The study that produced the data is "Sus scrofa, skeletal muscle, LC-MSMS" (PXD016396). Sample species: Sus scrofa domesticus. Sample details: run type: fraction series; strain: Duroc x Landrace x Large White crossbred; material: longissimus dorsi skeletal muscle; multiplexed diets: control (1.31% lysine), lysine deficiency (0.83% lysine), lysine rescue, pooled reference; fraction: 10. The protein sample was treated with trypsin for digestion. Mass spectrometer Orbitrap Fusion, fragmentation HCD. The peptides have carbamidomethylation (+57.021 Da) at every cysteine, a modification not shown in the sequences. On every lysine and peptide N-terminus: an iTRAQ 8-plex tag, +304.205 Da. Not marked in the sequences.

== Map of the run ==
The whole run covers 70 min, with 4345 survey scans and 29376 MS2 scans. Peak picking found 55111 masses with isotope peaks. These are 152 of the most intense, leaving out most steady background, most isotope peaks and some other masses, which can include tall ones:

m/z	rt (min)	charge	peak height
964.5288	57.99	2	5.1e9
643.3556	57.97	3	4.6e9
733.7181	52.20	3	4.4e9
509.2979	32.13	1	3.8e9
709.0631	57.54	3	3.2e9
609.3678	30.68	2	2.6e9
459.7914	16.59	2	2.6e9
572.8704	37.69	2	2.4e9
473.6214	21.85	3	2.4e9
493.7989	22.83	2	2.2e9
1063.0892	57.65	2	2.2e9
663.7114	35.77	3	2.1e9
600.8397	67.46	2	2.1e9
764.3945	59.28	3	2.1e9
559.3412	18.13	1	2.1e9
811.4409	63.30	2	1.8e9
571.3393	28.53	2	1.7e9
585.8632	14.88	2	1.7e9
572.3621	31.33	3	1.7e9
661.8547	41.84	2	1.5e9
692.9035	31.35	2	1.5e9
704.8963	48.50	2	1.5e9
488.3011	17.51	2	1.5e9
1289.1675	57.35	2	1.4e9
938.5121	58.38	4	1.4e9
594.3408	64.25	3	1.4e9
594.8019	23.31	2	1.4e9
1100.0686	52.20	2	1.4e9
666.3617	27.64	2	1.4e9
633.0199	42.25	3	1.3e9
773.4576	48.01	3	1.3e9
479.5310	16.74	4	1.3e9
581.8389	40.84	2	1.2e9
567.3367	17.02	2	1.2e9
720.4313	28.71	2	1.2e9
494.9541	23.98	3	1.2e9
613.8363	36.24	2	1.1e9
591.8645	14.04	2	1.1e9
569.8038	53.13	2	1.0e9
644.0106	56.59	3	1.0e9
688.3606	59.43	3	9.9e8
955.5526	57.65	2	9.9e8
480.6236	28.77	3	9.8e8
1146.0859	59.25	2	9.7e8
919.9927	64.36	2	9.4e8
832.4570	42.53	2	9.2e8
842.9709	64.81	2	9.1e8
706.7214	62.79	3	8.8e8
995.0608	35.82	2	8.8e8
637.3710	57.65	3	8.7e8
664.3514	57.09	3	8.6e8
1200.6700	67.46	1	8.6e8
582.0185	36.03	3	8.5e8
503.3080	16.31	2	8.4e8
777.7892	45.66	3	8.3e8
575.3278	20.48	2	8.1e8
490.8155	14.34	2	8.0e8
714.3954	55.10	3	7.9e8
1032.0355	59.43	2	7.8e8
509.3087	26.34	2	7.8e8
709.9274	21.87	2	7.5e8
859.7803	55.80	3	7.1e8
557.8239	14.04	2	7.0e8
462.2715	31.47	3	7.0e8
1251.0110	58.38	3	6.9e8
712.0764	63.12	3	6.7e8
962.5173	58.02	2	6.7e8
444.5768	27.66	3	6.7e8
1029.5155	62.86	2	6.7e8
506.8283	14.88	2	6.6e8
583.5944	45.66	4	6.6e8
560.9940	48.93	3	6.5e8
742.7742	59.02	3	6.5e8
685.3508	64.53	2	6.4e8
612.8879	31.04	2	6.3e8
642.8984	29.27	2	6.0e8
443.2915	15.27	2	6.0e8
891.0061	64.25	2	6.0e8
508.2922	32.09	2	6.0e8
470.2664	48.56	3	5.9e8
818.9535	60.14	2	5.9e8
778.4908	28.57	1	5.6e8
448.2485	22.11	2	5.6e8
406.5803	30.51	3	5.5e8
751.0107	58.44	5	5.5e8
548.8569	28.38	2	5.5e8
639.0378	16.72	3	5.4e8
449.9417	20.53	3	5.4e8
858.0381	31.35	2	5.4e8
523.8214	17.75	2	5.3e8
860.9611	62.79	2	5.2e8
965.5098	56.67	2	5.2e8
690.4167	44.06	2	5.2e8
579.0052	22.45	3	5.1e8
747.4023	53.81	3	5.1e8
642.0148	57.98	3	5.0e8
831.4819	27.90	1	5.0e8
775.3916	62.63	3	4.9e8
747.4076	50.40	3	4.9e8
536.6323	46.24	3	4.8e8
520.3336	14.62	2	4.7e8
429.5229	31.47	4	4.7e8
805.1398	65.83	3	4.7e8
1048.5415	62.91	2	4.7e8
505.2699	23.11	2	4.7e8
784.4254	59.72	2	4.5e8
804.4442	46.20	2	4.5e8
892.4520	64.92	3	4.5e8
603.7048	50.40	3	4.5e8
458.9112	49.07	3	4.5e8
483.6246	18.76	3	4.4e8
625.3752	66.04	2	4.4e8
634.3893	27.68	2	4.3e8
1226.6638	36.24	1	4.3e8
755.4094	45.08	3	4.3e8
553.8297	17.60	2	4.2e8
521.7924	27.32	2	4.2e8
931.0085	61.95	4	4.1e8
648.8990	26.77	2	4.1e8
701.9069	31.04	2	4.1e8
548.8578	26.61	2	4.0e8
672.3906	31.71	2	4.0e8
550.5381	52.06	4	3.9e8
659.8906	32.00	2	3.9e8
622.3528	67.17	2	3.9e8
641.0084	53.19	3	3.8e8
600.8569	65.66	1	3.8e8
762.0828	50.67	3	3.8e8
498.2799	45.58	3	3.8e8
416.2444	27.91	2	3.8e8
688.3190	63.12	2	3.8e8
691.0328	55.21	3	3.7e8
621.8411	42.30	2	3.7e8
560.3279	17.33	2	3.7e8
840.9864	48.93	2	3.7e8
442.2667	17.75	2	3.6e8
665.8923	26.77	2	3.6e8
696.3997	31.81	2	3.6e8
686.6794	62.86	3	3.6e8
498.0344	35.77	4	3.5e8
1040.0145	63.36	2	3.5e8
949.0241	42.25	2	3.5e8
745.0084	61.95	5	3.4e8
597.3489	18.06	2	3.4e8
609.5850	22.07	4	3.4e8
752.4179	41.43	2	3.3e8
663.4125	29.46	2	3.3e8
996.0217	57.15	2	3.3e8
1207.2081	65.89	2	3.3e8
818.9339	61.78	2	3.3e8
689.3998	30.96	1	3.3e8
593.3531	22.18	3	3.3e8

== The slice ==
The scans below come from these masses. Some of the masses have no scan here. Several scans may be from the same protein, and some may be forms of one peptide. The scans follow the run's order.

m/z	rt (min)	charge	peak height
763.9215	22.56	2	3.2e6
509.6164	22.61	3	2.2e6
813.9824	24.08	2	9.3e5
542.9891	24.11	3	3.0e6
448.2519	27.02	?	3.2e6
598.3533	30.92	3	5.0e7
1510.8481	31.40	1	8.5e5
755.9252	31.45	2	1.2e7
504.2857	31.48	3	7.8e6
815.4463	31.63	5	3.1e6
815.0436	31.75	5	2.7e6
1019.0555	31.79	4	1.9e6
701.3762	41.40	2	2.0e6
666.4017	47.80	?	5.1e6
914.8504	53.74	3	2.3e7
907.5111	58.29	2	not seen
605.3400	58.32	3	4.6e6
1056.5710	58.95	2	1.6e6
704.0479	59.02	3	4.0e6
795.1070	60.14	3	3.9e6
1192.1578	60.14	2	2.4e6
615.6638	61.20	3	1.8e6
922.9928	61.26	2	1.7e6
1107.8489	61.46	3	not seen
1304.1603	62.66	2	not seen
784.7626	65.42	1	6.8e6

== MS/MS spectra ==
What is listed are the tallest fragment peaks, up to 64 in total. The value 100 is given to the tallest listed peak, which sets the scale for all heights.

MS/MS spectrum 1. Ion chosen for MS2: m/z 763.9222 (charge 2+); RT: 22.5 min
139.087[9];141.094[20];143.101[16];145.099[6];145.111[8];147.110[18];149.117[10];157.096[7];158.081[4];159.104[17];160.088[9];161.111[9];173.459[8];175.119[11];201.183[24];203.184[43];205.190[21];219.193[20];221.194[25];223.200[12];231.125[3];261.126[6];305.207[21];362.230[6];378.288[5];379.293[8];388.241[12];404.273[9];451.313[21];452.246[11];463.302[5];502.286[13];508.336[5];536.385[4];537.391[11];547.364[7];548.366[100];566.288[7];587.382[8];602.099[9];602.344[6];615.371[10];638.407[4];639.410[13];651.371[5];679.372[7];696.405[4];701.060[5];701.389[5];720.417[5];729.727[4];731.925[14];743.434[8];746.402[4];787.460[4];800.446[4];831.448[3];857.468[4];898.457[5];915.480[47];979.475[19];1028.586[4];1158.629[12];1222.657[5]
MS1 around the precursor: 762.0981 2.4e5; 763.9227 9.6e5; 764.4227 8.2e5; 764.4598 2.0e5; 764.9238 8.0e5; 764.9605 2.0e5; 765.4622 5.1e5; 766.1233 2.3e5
Annotation: y1 451.313, b1 452.246, b2-CH4SO 502.286, y2 548.366, b2 566.288, b3-CH4SO 615.371, a3 651.371, b3 679.372, y4 720.417, p-CH4SO++ 731.925, b4-CH4SO 743.434, y5-NH3 831.448, b6-CH4SO 915.480, b6 979.475
Rank 1: M[Oxidation]NIQGDPK (0.99)
Source protein: Myosin-binding protein H (MYBPH, A0A8D1IK72)

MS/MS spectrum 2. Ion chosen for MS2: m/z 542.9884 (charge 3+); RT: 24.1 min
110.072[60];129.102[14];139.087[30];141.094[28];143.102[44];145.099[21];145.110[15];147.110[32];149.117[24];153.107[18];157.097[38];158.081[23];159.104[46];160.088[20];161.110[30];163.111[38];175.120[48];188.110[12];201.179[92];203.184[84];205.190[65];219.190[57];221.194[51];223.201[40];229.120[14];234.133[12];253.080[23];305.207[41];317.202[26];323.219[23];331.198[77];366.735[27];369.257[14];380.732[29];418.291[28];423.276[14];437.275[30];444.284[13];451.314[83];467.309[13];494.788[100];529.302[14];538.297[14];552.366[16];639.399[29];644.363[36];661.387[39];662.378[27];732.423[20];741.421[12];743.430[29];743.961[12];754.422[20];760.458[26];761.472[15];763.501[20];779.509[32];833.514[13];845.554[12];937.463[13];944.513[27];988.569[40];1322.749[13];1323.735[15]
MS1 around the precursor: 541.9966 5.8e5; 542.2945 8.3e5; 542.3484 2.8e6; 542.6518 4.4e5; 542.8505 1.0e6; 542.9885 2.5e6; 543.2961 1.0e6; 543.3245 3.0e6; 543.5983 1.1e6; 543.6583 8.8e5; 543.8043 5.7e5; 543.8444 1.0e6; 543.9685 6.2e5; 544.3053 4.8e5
Annotation: b3++ 331.198, b4++ 380.732, b5++ 437.275, y1 451.314, b6++ 494.788, b7-H2O++ 529.302, b7++ 538.297, y2 552.366, y3 639.399, b3-NH3 644.363, b3 661.387, b4-NH3 743.430, y4 754.422, b4 760.458, b6 988.569
Rank 1: RAEVLDSTK (0.99)
Source protein: Ubiquinol-cytochrome c reductase, Rieske iron-sulfur polypeptide 1 (UQCRFS1, F1RNZ1)

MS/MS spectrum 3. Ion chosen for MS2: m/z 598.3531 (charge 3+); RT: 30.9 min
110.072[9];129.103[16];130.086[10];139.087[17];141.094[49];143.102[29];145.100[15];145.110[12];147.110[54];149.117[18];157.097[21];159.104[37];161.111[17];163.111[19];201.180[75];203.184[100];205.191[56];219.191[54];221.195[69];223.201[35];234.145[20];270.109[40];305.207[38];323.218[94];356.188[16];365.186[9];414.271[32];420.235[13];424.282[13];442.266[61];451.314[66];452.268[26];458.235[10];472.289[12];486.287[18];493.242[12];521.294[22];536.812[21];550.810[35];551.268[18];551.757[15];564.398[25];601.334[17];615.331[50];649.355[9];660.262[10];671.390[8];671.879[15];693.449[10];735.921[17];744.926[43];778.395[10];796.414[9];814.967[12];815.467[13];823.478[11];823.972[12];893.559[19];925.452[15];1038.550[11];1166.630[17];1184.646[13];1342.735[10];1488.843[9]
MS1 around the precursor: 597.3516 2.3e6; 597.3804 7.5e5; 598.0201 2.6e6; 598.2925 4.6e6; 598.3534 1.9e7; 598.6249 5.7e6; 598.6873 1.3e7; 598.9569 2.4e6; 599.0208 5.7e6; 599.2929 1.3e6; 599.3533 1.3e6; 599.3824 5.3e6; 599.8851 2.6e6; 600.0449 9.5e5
Annotation: cleaved tag 305.207, y1 451.314, b4++ 550.810, y2 564.398, b5++ 615.331, b6++ 671.879, b6 1342.735
Rank 1: KESM[Oxidation]ELK (0.60)

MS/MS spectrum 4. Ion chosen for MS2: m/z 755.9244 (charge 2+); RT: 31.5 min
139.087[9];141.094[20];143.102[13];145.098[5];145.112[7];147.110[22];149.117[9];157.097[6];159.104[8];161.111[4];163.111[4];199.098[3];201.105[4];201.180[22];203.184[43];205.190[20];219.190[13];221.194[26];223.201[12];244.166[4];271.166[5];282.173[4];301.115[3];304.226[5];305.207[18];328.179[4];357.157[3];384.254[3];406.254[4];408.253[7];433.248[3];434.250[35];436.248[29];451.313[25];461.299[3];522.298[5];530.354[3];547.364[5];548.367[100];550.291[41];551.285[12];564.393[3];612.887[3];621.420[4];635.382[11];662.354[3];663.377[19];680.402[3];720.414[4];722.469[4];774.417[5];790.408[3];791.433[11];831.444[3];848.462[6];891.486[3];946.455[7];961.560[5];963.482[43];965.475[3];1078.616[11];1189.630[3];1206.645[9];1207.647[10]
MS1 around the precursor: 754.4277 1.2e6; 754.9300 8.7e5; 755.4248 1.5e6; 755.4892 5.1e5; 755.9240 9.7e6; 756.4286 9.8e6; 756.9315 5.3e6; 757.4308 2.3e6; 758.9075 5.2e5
Relative to scan 1, this peptide measures about 16.00 Da lighter. Shared peaks include scan 1's y1, y2 and y4. Moved by the same mass: scan 1's b1 to 436.248, b2 to 550.291, b3 to 663.377, b6 to 963.482.
Annotation: int QGD 301.115, a1 408.253, b1 436.248, y1 451.313, a2 522.298, y2-H2O 530.354, y2 548.367, b2 550.291, a3 635.382, b3 663.377, y4 720.414, b4-NH3 774.417, b4 791.433, b5 848.462, b6-NH3 946.455, y6 961.560, b6 963.482
Rank 1: MNIQGDPK (0.99)
Source protein: Myosin-binding protein H (MYBPH, A0A8D1IK72)

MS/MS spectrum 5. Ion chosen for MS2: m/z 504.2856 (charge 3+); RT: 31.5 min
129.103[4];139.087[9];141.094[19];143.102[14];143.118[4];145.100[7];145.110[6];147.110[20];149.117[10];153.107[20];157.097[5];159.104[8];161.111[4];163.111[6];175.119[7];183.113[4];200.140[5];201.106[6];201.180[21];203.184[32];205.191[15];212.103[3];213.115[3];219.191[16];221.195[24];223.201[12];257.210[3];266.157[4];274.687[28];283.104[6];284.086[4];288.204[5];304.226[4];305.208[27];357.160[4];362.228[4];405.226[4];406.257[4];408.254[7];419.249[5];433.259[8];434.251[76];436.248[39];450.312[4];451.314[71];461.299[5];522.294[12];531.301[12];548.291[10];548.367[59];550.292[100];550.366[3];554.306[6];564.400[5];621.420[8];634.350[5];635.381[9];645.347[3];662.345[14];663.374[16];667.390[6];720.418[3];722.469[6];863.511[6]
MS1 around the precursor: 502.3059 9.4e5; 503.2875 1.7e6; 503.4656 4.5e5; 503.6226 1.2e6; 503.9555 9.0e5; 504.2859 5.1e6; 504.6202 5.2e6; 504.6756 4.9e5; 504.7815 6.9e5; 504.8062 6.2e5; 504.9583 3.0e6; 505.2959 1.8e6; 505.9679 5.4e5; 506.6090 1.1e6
Same neutral mass as scan 4, in a different charge state and at about the same time. The peaks in common include scan 4's b1, b2, b3, y1, y2 and y4.
Annotation: y2++ 274.687, cleaved tag 305.208, a1 408.254, b1 436.248, y1 451.314, a2 522.294, y2 548.367, b2 550.292, a3 635.381, b3 663.374, y4 720.418
Rank 1: MNIQGDPK (0.99)
Source protein: Myosin-binding protein H (MYBPH, A0A8D1IK72)

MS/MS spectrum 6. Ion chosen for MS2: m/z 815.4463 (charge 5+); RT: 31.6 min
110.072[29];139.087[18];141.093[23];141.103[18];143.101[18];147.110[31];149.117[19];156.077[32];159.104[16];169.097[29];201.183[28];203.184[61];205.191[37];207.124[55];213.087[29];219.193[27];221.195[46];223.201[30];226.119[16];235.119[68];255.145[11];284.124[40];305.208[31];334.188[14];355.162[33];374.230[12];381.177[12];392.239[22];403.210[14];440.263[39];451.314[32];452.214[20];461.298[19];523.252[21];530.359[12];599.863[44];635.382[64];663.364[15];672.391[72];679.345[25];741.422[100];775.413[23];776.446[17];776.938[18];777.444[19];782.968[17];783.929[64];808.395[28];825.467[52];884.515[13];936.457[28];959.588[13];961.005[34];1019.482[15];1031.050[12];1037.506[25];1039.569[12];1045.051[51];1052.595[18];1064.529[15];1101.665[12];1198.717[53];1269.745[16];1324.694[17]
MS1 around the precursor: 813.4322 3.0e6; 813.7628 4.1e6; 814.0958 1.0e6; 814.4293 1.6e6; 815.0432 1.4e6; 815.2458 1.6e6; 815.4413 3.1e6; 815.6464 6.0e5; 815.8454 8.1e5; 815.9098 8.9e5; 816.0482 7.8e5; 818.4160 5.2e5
Annotation: immonium H 110.072, int PA-CO 141.103, int PA 169.097, int PH-CO 207.124, int PD 213.087, int PQ 226.119, int PH 235.119, y2-NH3 255.145, int APD 284.124, int PHV 334.188, int PQE 355.162, int PAPD 381.177, b1 392.239, int PAPH 403.210, y4 440.263, int PQEP 452.214, int PQEPA 523.252, int PK 530.359, y9++ 599.863, y10++ 635.382, b4 679.345, y12++ 741.422, b9-NH3++ 775.413, y13++ 776.938, y13++ 13C 777.444, b9++ 783.929, b5 808.395, y14++ 825.467, int PKPQE 884.515, b6 936.457, y6 959.588, b12++ 961.005, b7-H2O 1019.482, b7 1037.506, b14++ 1045.051, y8 1101.665, y9 1198.717, y10 1269.745
Rank 1: STGEEQTPKPQEPAPHVPAPDAPAASKPAPR via the M+2 peak (0.99)
Source protein: Myosin-binding protein H (MYBPH, A0A8D1IK72)

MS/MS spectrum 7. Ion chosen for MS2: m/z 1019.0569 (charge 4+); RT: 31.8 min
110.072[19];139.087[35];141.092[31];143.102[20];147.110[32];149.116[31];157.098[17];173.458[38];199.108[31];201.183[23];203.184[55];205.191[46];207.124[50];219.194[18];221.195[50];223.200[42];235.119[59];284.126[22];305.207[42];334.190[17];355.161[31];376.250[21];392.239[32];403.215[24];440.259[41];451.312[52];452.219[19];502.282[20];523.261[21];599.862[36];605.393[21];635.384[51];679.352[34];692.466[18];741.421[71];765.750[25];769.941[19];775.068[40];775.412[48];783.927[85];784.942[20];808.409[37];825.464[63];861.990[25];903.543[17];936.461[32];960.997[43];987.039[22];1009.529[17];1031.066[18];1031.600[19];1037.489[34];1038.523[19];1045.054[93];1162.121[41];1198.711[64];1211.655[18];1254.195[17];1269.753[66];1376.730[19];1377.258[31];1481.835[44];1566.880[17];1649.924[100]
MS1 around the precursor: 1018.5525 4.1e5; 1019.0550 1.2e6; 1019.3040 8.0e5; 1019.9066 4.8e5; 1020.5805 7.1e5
Annotation: immonium H 110.072, int TP 199.108, int PH-CO 207.124, int PH 235.119, int PQE 355.161, b1 392.239, y4 440.259, y9++ 599.862, y10++ 635.384, b4 679.352, y12++ 741.421, b16+++ 775.068, b9-NH3++ 775.412, b9++ 783.927, b5 808.409, y14++ 825.464, b6 936.461, b12++ 960.997, b13++ 1009.529, b7 1037.489, b14++ 1045.054, b16++ 1162.121, y9 1198.711, b17++ 1211.655, y10 1269.753, y12 1481.835, b9 1566.880, y14 1649.924
Rank 1: STGEEQTPKPQEPAPHVPAPDAPAASKPAPR via the M+2 peak (0.99)
Source protein: Myosin-binding protein H (MYBPH, A0A8D1IK72)

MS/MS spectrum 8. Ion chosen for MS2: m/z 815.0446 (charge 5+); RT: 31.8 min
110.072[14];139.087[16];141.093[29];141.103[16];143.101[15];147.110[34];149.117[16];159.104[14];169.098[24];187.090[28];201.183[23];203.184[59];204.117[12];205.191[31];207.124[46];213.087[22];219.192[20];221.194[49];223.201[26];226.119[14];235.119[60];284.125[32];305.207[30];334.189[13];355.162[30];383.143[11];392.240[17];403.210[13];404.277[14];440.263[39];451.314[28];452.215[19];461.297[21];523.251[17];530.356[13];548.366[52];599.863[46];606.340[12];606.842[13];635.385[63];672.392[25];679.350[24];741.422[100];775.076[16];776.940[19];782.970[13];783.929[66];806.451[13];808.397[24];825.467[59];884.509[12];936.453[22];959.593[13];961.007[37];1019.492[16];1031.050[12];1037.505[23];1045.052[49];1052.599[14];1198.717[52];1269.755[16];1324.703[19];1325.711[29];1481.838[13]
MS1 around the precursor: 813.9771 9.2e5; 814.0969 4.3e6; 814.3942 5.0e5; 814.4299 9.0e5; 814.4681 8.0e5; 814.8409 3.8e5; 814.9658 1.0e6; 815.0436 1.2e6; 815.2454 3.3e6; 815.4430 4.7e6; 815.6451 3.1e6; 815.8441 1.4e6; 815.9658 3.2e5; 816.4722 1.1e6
Annotation: immonium H 110.072, int PA-CO 141.103, int PA 169.098, int PH-CO 207.124, int PD 213.087, int PQ 226.119, int PH 235.119, int APD 284.125, int PHV 334.189, int PQE 355.162, b1 392.240, int PAPH 403.210, y4 440.263, int PQEP 452.215, int PQEPA 523.251, int PK 530.356, y9++ 599.863, y10++ 635.385, b4 679.350, y12++ 741.422, b16+++ 775.076, y13++ 776.940, b9++ 783.929, b5 808.397, y14++ 825.467, int PKPQE 884.509, b6 936.453, y6 959.593, b12++ 961.007, b7-H2O 1019.492, b7 1037.505, b14++ 1045.052, y9 1198.717, y10 1269.755, y12 1481.838
Rank 1: STGEEQTPKPQEPAPHVPAPDAPAASKPAPR (0.99)
Source protein: Myosin-binding protein H (MYBPH, A0A8D1IK72)

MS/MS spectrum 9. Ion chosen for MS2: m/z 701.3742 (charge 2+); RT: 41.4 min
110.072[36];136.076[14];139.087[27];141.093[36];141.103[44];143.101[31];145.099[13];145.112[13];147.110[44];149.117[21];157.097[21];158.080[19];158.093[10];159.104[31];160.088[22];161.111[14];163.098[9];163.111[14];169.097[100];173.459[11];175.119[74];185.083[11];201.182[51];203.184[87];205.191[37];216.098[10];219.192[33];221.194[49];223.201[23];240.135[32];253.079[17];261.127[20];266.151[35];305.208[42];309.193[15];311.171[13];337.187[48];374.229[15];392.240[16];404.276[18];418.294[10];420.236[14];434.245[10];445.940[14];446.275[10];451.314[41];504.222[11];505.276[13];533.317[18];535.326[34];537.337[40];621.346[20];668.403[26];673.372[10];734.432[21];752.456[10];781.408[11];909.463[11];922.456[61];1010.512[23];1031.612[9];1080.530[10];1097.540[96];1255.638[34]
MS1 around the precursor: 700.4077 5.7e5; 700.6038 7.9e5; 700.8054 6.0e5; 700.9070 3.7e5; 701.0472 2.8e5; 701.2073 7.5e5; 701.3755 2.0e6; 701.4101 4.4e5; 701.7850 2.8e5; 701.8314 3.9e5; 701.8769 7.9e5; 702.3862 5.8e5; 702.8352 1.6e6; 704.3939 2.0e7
Annotation: y1-NH3 158.093, y1 175.119, y4++ 261.127, b1 392.240, y4-NH3 504.222, b3 621.346, b4 734.432, y6 781.408, y7 909.463, y8 1010.512
Rank 1: STQLFCSVR (0.85)
Source protein: Myosin-binding protein H (MYBPH, A0A8D1IK72)

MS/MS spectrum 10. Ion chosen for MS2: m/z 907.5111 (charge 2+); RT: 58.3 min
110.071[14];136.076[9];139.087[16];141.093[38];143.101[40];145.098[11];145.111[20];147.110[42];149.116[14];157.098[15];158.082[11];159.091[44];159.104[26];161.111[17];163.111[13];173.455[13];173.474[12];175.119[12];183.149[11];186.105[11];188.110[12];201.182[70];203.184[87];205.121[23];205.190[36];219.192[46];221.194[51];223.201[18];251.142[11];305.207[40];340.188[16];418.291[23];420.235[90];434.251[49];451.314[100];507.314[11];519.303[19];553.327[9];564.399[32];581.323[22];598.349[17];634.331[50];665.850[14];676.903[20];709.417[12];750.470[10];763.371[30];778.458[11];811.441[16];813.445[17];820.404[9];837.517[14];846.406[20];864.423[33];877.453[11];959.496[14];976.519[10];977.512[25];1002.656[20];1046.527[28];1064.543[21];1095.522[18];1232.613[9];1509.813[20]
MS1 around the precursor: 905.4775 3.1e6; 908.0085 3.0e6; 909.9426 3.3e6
Annotation: immonium W 159.091, b1 420.235, y1 451.314, b2 519.303, y2 564.399, b3 634.331, y3 750.470, b4 763.371, y4 837.517, b5-H2O 846.406, b5 864.423, b6-H2O 959.496, b6 977.512, b7-H2O 1046.527, b7 1064.543, b8-H2O 1232.613
Rank 1: DVDETISWIK (0.99)
Source protein: Spectrin alpha chain, non-erythrocytic 1 (SPTAN1, A0A0B8RZ36)

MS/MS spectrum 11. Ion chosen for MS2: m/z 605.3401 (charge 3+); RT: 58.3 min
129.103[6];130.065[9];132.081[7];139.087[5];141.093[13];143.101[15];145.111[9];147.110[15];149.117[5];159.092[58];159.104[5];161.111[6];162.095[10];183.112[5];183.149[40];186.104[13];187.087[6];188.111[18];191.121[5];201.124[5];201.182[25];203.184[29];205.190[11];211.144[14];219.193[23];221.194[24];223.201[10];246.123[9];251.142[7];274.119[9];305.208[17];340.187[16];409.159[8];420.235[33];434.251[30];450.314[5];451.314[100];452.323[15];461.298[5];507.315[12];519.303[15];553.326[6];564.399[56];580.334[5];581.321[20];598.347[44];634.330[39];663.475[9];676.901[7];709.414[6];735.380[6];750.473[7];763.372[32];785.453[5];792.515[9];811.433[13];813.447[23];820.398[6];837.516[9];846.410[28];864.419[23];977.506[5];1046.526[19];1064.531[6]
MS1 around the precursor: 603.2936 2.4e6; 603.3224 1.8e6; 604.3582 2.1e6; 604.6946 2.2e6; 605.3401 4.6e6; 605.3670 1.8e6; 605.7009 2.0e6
The same neutral mass as scan 10, in a different charge state and at about the same time. Shared peaks include that scan's b4, b5, b6, b7, y1, y2, y3 and y4.
Annotation: immonium W 159.092, int SW-CO 246.123, int SW 274.119, cleaved tag 305.208, b1 420.235, y1 451.314, b2 519.303, y2 564.399, b3 634.330, a4 735.380, y3 750.473, b4 763.372, y4 837.516, b5-H2O 846.410, b5 864.419, b6 977.506, b7-H2O 1046.526, b7 1064.531
Rank 1: DVDETISWIK (0.99)
Source protein: Spectrin alpha chain, non-erythrocytic 1 (SPTAN1, A0A0B8RZ36)

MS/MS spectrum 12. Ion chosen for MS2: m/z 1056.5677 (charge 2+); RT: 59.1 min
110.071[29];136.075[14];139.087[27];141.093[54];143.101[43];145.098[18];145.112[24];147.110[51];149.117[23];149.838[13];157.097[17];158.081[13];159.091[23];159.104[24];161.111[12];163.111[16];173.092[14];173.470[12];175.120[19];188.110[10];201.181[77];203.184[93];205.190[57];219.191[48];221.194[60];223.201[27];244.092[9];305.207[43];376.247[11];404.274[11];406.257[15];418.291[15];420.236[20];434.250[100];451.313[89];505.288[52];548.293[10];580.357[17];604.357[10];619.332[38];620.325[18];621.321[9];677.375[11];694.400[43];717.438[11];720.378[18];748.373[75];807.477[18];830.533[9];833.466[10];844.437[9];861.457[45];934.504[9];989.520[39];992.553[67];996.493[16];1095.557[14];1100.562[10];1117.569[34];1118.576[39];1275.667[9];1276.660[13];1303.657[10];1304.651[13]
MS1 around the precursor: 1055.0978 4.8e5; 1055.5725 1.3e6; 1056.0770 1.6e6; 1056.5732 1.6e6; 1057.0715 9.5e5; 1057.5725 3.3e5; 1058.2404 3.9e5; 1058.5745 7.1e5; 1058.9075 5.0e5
Annotation: immonium W 159.091, a1 406.257, b1 434.250, y1 451.313, b2 505.288, y2 580.357, b3 619.332, y3-NH3 677.375, y3 694.400, a4 720.378, b4 748.373, y4 807.477, a5 833.466, b5-NH3 844.437, b5 861.457, b6 989.520, b7-NH3 1100.562, b7 1117.569, b7 13C 1118.576, b8 1303.657, b8 13C 1304.651
Rank 1: EANELQQWINEK via the M+2 peak (0.99)
Source protein: Spectrin alpha chain, non-erythrocytic 1 (SPTAN1, A0A0B8RZ36)

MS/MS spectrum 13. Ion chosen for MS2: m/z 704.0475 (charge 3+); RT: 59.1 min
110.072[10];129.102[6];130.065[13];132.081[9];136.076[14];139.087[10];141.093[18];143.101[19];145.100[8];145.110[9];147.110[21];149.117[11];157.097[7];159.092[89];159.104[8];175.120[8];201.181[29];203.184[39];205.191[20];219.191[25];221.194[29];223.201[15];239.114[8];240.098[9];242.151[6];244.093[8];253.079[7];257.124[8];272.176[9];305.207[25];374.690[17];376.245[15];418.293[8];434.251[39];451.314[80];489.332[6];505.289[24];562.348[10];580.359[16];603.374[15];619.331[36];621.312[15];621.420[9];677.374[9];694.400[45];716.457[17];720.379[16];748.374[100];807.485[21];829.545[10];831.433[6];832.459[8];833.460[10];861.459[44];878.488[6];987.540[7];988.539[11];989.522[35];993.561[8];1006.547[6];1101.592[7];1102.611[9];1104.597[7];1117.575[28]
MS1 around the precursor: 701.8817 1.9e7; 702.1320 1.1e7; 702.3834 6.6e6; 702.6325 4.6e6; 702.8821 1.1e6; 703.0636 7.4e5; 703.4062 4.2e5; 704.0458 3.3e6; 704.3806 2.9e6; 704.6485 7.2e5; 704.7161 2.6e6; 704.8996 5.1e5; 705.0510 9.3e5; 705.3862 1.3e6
Annotation: immonium W 159.092, int LQ 242.151, int NE 244.093, int QQ 257.124, b1 434.251, y1 451.314, b2 505.289, y2-H2O 562.348, y2 580.359, b3 619.331, y3-NH3 677.374, y3 694.400, a4 720.379, b4 748.374, y4 807.485, a5 833.460, b5 861.459, b6 989.522, y5 993.561, y6-NH3 1104.597, b7 1117.575
Rank 1: EANELQQWINEK (0.99)
Source protein: Spectrin alpha chain, non-erythrocytic 1 (SPTAN1, A0A0B8RZ36)

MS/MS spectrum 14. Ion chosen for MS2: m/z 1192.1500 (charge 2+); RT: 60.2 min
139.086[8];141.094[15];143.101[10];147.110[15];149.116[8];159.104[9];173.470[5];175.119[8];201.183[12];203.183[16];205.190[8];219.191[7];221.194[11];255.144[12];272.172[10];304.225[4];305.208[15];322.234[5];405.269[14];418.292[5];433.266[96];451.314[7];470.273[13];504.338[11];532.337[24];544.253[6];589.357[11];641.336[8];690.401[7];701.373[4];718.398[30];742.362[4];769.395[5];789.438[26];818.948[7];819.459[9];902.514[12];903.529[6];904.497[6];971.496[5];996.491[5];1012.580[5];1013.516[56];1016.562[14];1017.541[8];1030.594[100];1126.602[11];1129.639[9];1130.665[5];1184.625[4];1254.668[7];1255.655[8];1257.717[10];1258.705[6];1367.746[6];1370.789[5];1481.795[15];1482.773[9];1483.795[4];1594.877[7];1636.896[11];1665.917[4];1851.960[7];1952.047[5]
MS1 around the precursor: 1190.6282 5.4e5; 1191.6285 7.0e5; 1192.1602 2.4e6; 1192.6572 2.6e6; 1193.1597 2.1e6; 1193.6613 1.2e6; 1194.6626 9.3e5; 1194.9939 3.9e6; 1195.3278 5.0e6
Annotation: y1 175.119, y2-NH3 255.144, y2 272.172, a1 405.269, b1 433.266, y4 470.273, a2 504.338, b2 532.337, int PFQGN 544.253, b3 589.357, y6 641.336, b4-NH3 701.373, b4 718.398, y7 769.395, b5 789.438, b6 902.514, y9-NH3 996.491, y9 1013.516, b7 1016.562, y10 1126.602, b8 1129.639, y11 1254.668, b9 1257.717, y12 1367.746, b10 1370.789, y13 1481.795, y14 1594.877, y15 1665.917, y17 1851.960
Rank 1: QVGEAINLQIPFQGNPTPR (0.99)
Source protein: Myosin-binding protein H (MYBPH, A0A8D1IK72)

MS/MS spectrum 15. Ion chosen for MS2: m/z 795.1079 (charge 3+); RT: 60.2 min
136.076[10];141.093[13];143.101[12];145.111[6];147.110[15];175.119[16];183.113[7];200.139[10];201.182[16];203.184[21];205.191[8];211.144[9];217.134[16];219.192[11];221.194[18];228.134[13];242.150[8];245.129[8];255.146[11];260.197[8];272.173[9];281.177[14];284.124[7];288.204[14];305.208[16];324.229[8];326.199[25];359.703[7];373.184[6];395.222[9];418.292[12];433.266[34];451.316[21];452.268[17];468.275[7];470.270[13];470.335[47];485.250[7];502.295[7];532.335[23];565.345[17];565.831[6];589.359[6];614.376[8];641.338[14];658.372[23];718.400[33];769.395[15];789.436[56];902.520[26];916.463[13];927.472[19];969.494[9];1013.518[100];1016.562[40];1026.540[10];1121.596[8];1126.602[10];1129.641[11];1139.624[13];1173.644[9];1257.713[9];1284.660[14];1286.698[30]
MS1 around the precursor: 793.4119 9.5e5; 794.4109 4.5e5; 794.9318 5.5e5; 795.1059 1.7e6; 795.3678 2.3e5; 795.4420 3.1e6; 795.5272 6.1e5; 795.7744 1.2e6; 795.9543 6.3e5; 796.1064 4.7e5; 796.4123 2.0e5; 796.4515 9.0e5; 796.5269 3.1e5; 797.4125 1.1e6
The same neutral mass as scan 14, at another charge and at about the same time. The peaks in common include scan 14's b9, y1, y2, y4, y6, y7, y9 and y10.
Annotation: y1 175.119, int IN-CO 200.139, int IP 211.144, int PF-CO 217.134, int IN 228.134, int LQ 242.150, int PF 245.129, y2-NH3 255.146, y2 272.173, int PFQ 373.184, b1 433.266, y4-H2O 452.268, y4 470.270, b2 532.335, b3 589.359, y6 641.338, b4 718.400, y7 769.395, b5 789.436, b6 902.520, y8 916.463, y9 1013.518, b7 1016.562, y10 1126.602, b8 1129.641, b9 1257.713
Rank 1: QVGEAINLQIPFQGNPTPR (0.99)
Source protein: Myosin-binding protein H (MYBPH, A0A8D1IK72)

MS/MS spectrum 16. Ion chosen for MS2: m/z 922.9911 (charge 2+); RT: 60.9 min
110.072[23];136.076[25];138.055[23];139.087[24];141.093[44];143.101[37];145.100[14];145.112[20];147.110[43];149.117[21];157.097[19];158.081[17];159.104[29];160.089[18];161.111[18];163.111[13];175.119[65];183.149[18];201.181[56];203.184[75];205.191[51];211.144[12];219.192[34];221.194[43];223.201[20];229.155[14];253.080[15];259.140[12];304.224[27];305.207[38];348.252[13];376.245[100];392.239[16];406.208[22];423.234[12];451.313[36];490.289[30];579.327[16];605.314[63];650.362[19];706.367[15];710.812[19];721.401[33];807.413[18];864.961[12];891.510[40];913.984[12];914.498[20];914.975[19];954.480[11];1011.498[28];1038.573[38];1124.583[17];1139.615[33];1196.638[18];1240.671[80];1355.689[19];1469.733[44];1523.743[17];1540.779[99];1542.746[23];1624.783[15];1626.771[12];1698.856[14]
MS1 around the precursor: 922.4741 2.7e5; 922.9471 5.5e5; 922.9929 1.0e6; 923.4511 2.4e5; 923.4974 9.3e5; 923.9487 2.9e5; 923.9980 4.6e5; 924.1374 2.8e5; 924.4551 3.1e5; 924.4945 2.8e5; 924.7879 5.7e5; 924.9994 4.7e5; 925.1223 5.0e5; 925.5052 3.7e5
Annotation: int GV 157.097, y1 175.119, y2-NH3 259.140, a1 348.252, b1 376.245, y3-NH3 406.208, y3 423.234, b2 490.289, y5 579.327, b3 605.314, y6 650.362, b4 706.367, y7 721.401, b5 807.413, y9 891.510, p-H2O++ 913.984, b6 954.480, b7 1011.498, y10 1038.573, b8 1124.583, y11 1139.615, y12 1240.671, y13 1355.689, y14 1469.733
Rank 1: ANDTTFGLAAGVFTR (0.99)
Source protein: 4-trimethylaminobutyraldehyde dehydrogenase (ALDH9A1, Q29228)

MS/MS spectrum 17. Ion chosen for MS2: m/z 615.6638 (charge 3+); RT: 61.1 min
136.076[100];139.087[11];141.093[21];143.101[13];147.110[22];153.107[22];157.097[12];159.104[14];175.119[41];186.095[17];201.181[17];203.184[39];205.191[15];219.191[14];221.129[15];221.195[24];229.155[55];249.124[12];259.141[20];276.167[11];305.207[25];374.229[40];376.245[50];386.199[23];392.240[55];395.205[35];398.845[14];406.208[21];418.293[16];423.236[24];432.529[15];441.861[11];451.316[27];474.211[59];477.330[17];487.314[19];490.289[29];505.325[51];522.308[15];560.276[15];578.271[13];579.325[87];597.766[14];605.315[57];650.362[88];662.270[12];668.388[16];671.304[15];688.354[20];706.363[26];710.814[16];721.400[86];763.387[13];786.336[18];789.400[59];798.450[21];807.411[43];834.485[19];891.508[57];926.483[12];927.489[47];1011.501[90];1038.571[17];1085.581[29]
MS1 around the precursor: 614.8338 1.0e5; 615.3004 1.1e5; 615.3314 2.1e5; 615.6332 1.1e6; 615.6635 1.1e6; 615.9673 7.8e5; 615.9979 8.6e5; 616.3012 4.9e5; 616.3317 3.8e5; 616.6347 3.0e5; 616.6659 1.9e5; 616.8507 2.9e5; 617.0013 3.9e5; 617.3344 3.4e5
The same neutral mass as scan 16, at another charge and at about the same time. Shared peaks include scan 16's b7, y1, y3, y5, y6, y7, y9 and y10.
Annotation: int GV 157.097, y1 175.119, int TF-CO 221.129, int TF 249.124, y2-NH3 259.141, y2 276.167, b1 376.245, y3-NH3 406.208, y3 423.236, b2 490.289, y4 522.308, y5 579.325, b3 605.315, y6 650.362, b4-H2O 688.354, b4 706.363, y7 721.400, b5-H2O 789.400, b5 807.411, y8 834.485, y9 891.508, b7 1011.501, y10 1038.571
Rank 1: ANDTTFGLAAGVFTR (0.99)
Source protein: 4-trimethylaminobutyraldehyde dehydrogenase (ALDH9A1, Q29228)

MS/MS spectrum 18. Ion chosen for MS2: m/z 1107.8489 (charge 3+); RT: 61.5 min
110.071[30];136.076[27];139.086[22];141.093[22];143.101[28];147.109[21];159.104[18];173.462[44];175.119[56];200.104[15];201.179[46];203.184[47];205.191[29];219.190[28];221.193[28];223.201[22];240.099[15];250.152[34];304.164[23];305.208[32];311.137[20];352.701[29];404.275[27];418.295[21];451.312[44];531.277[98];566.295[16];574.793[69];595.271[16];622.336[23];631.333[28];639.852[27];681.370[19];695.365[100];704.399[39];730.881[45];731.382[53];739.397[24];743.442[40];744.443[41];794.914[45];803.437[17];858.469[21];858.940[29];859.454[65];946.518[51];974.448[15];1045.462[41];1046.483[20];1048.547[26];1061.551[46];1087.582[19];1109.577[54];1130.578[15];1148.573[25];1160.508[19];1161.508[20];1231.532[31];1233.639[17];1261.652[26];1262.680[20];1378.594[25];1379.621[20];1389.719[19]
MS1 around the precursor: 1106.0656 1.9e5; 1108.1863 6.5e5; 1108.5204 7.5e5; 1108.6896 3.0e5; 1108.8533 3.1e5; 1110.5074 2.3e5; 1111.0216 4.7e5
Annotation: immonium Y 136.076, y1 175.119, b3++ 352.701, b6++ 531.277, b7++ 574.793, y4 595.271, b8-H2O++ 622.336, b8++ 631.333, b9++ 695.365, b3 704.399, b10++ 730.881, b10++ 13C 731.382, b11++ 794.914, b12++ 858.940, b5 946.518, y9-CH4SO 1045.462, b6 1061.551, b7-H2O 1130.578, b7 1148.573, y11-CH4SO 1231.532, b8 1261.652, y12-CH4SO 1378.594, b9 1389.719
Rank 1: RQDLEDSLQAQQYFADANEAESWM[Oxidation]R (0.90)
Source protein: Spectrin alpha chain, non-erythrocytic 1 (SPTAN1, A0A0B8RZ36)

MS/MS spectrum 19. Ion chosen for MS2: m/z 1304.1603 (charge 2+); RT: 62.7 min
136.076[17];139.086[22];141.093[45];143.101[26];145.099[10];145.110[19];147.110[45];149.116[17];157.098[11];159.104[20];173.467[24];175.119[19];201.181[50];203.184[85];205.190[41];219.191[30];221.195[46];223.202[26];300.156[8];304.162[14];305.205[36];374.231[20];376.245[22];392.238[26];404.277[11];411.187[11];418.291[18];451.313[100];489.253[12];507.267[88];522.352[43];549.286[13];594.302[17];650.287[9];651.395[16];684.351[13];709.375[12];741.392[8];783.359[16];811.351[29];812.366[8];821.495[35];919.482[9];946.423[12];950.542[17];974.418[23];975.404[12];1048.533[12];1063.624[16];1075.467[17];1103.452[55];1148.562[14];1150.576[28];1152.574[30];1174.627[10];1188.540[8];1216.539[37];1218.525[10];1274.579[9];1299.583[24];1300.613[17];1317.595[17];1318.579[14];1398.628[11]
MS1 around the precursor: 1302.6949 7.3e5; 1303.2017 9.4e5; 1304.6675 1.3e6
Annotation: immonium Y 136.076, int LEG 300.156, b1 392.238, y1 451.313, b2-H2O 489.253, b2 507.267, y2 522.352, b3 594.302, y3 651.395, a5 783.359, b5 811.351, y5 821.495, a6 946.423, y6 950.542, b6 974.418, y7 1063.624, a7 1075.467, b7 1103.452, a8 1188.540, b8 1216.539, b9-H2O 1299.583, b9 1317.595, b10-H2O 1398.628
Rank 1: SDSGCYELTVQLEGLEAK (0.99)
Source protein: Myosin-binding protein H (MYBPH, A0A8D1IK72)

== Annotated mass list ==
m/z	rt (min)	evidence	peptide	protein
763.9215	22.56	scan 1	M[Oxidation]NIQGDPK	MYBPH
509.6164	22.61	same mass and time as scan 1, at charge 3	M[Oxidation]NIQGDPK	MYBPH
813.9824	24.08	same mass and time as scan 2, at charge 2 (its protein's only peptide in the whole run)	RAEVLDSTK	UQCRFS1 (rests on one peptide)
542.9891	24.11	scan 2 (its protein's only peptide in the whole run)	RAEVLDSTK	UQCRFS1 (rests on one peptide)
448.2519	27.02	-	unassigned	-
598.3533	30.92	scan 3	KESM[Oxidation]ELK (uncertain)	-
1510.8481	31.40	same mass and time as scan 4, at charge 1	MNIQGDPK	MYBPH
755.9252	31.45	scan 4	MNIQGDPK	MYBPH
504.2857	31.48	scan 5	MNIQGDPK	MYBPH
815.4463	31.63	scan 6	STGEEQTPKPQEPAPHVPAPDAPAASKPAPR via the M+2 peak	MYBPH
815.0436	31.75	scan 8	STGEEQTPKPQEPAPHVPAPDAPAASKPAPR	MYBPH
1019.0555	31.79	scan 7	STGEEQTPKPQEPAPHVPAPDAPAASKPAPR via the M+2 peak	MYBPH
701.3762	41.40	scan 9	STQLFCSVR	MYBPH
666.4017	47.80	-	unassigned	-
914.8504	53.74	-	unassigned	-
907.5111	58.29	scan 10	DVDETISWIK	SPTAN1
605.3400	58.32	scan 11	DVDETISWIK	SPTAN1
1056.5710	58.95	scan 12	EANELQQWINEK via the M+2 peak	SPTAN1
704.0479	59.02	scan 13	EANELQQWINEK	SPTAN1
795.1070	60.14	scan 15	QVGEAINLQIPFQGNPTPR	MYBPH
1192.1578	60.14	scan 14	QVGEAINLQIPFQGNPTPR	MYBPH
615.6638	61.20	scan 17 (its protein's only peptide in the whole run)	ANDTTFGLAAGVFTR	ALDH9A1 (rests on one peptide)
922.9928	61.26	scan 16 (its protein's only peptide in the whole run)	ANDTTFGLAAGVFTR	ALDH9A1 (rests on one peptide)
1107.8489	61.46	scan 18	RQDLEDSLQAQQYFADANEAESWM[Oxidation]R	SPTAN1
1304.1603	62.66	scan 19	SDSGCYELTVQLEGLEAK	MYBPH
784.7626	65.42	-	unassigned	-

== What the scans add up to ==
- Scans 1, 4, 5, 6, 7, 8, 9, 14, 15 and 19: 5 peptides of Myosin-binding protein H (MYBPH, A0A8D1IK72). These scans cover residues 70-100, 221-239, 273-290, 432-440 and 454-461 of its 515 residues.
- Scans 10, 11, 12, 13 and 18: 3 peptides of Spectrin alpha chain, non-erythrocytic 1 (SPTAN1, A0A0B8RZ36). These scans cover residues 263-272, 883-907 and 1079-1090 of its 2452 residues.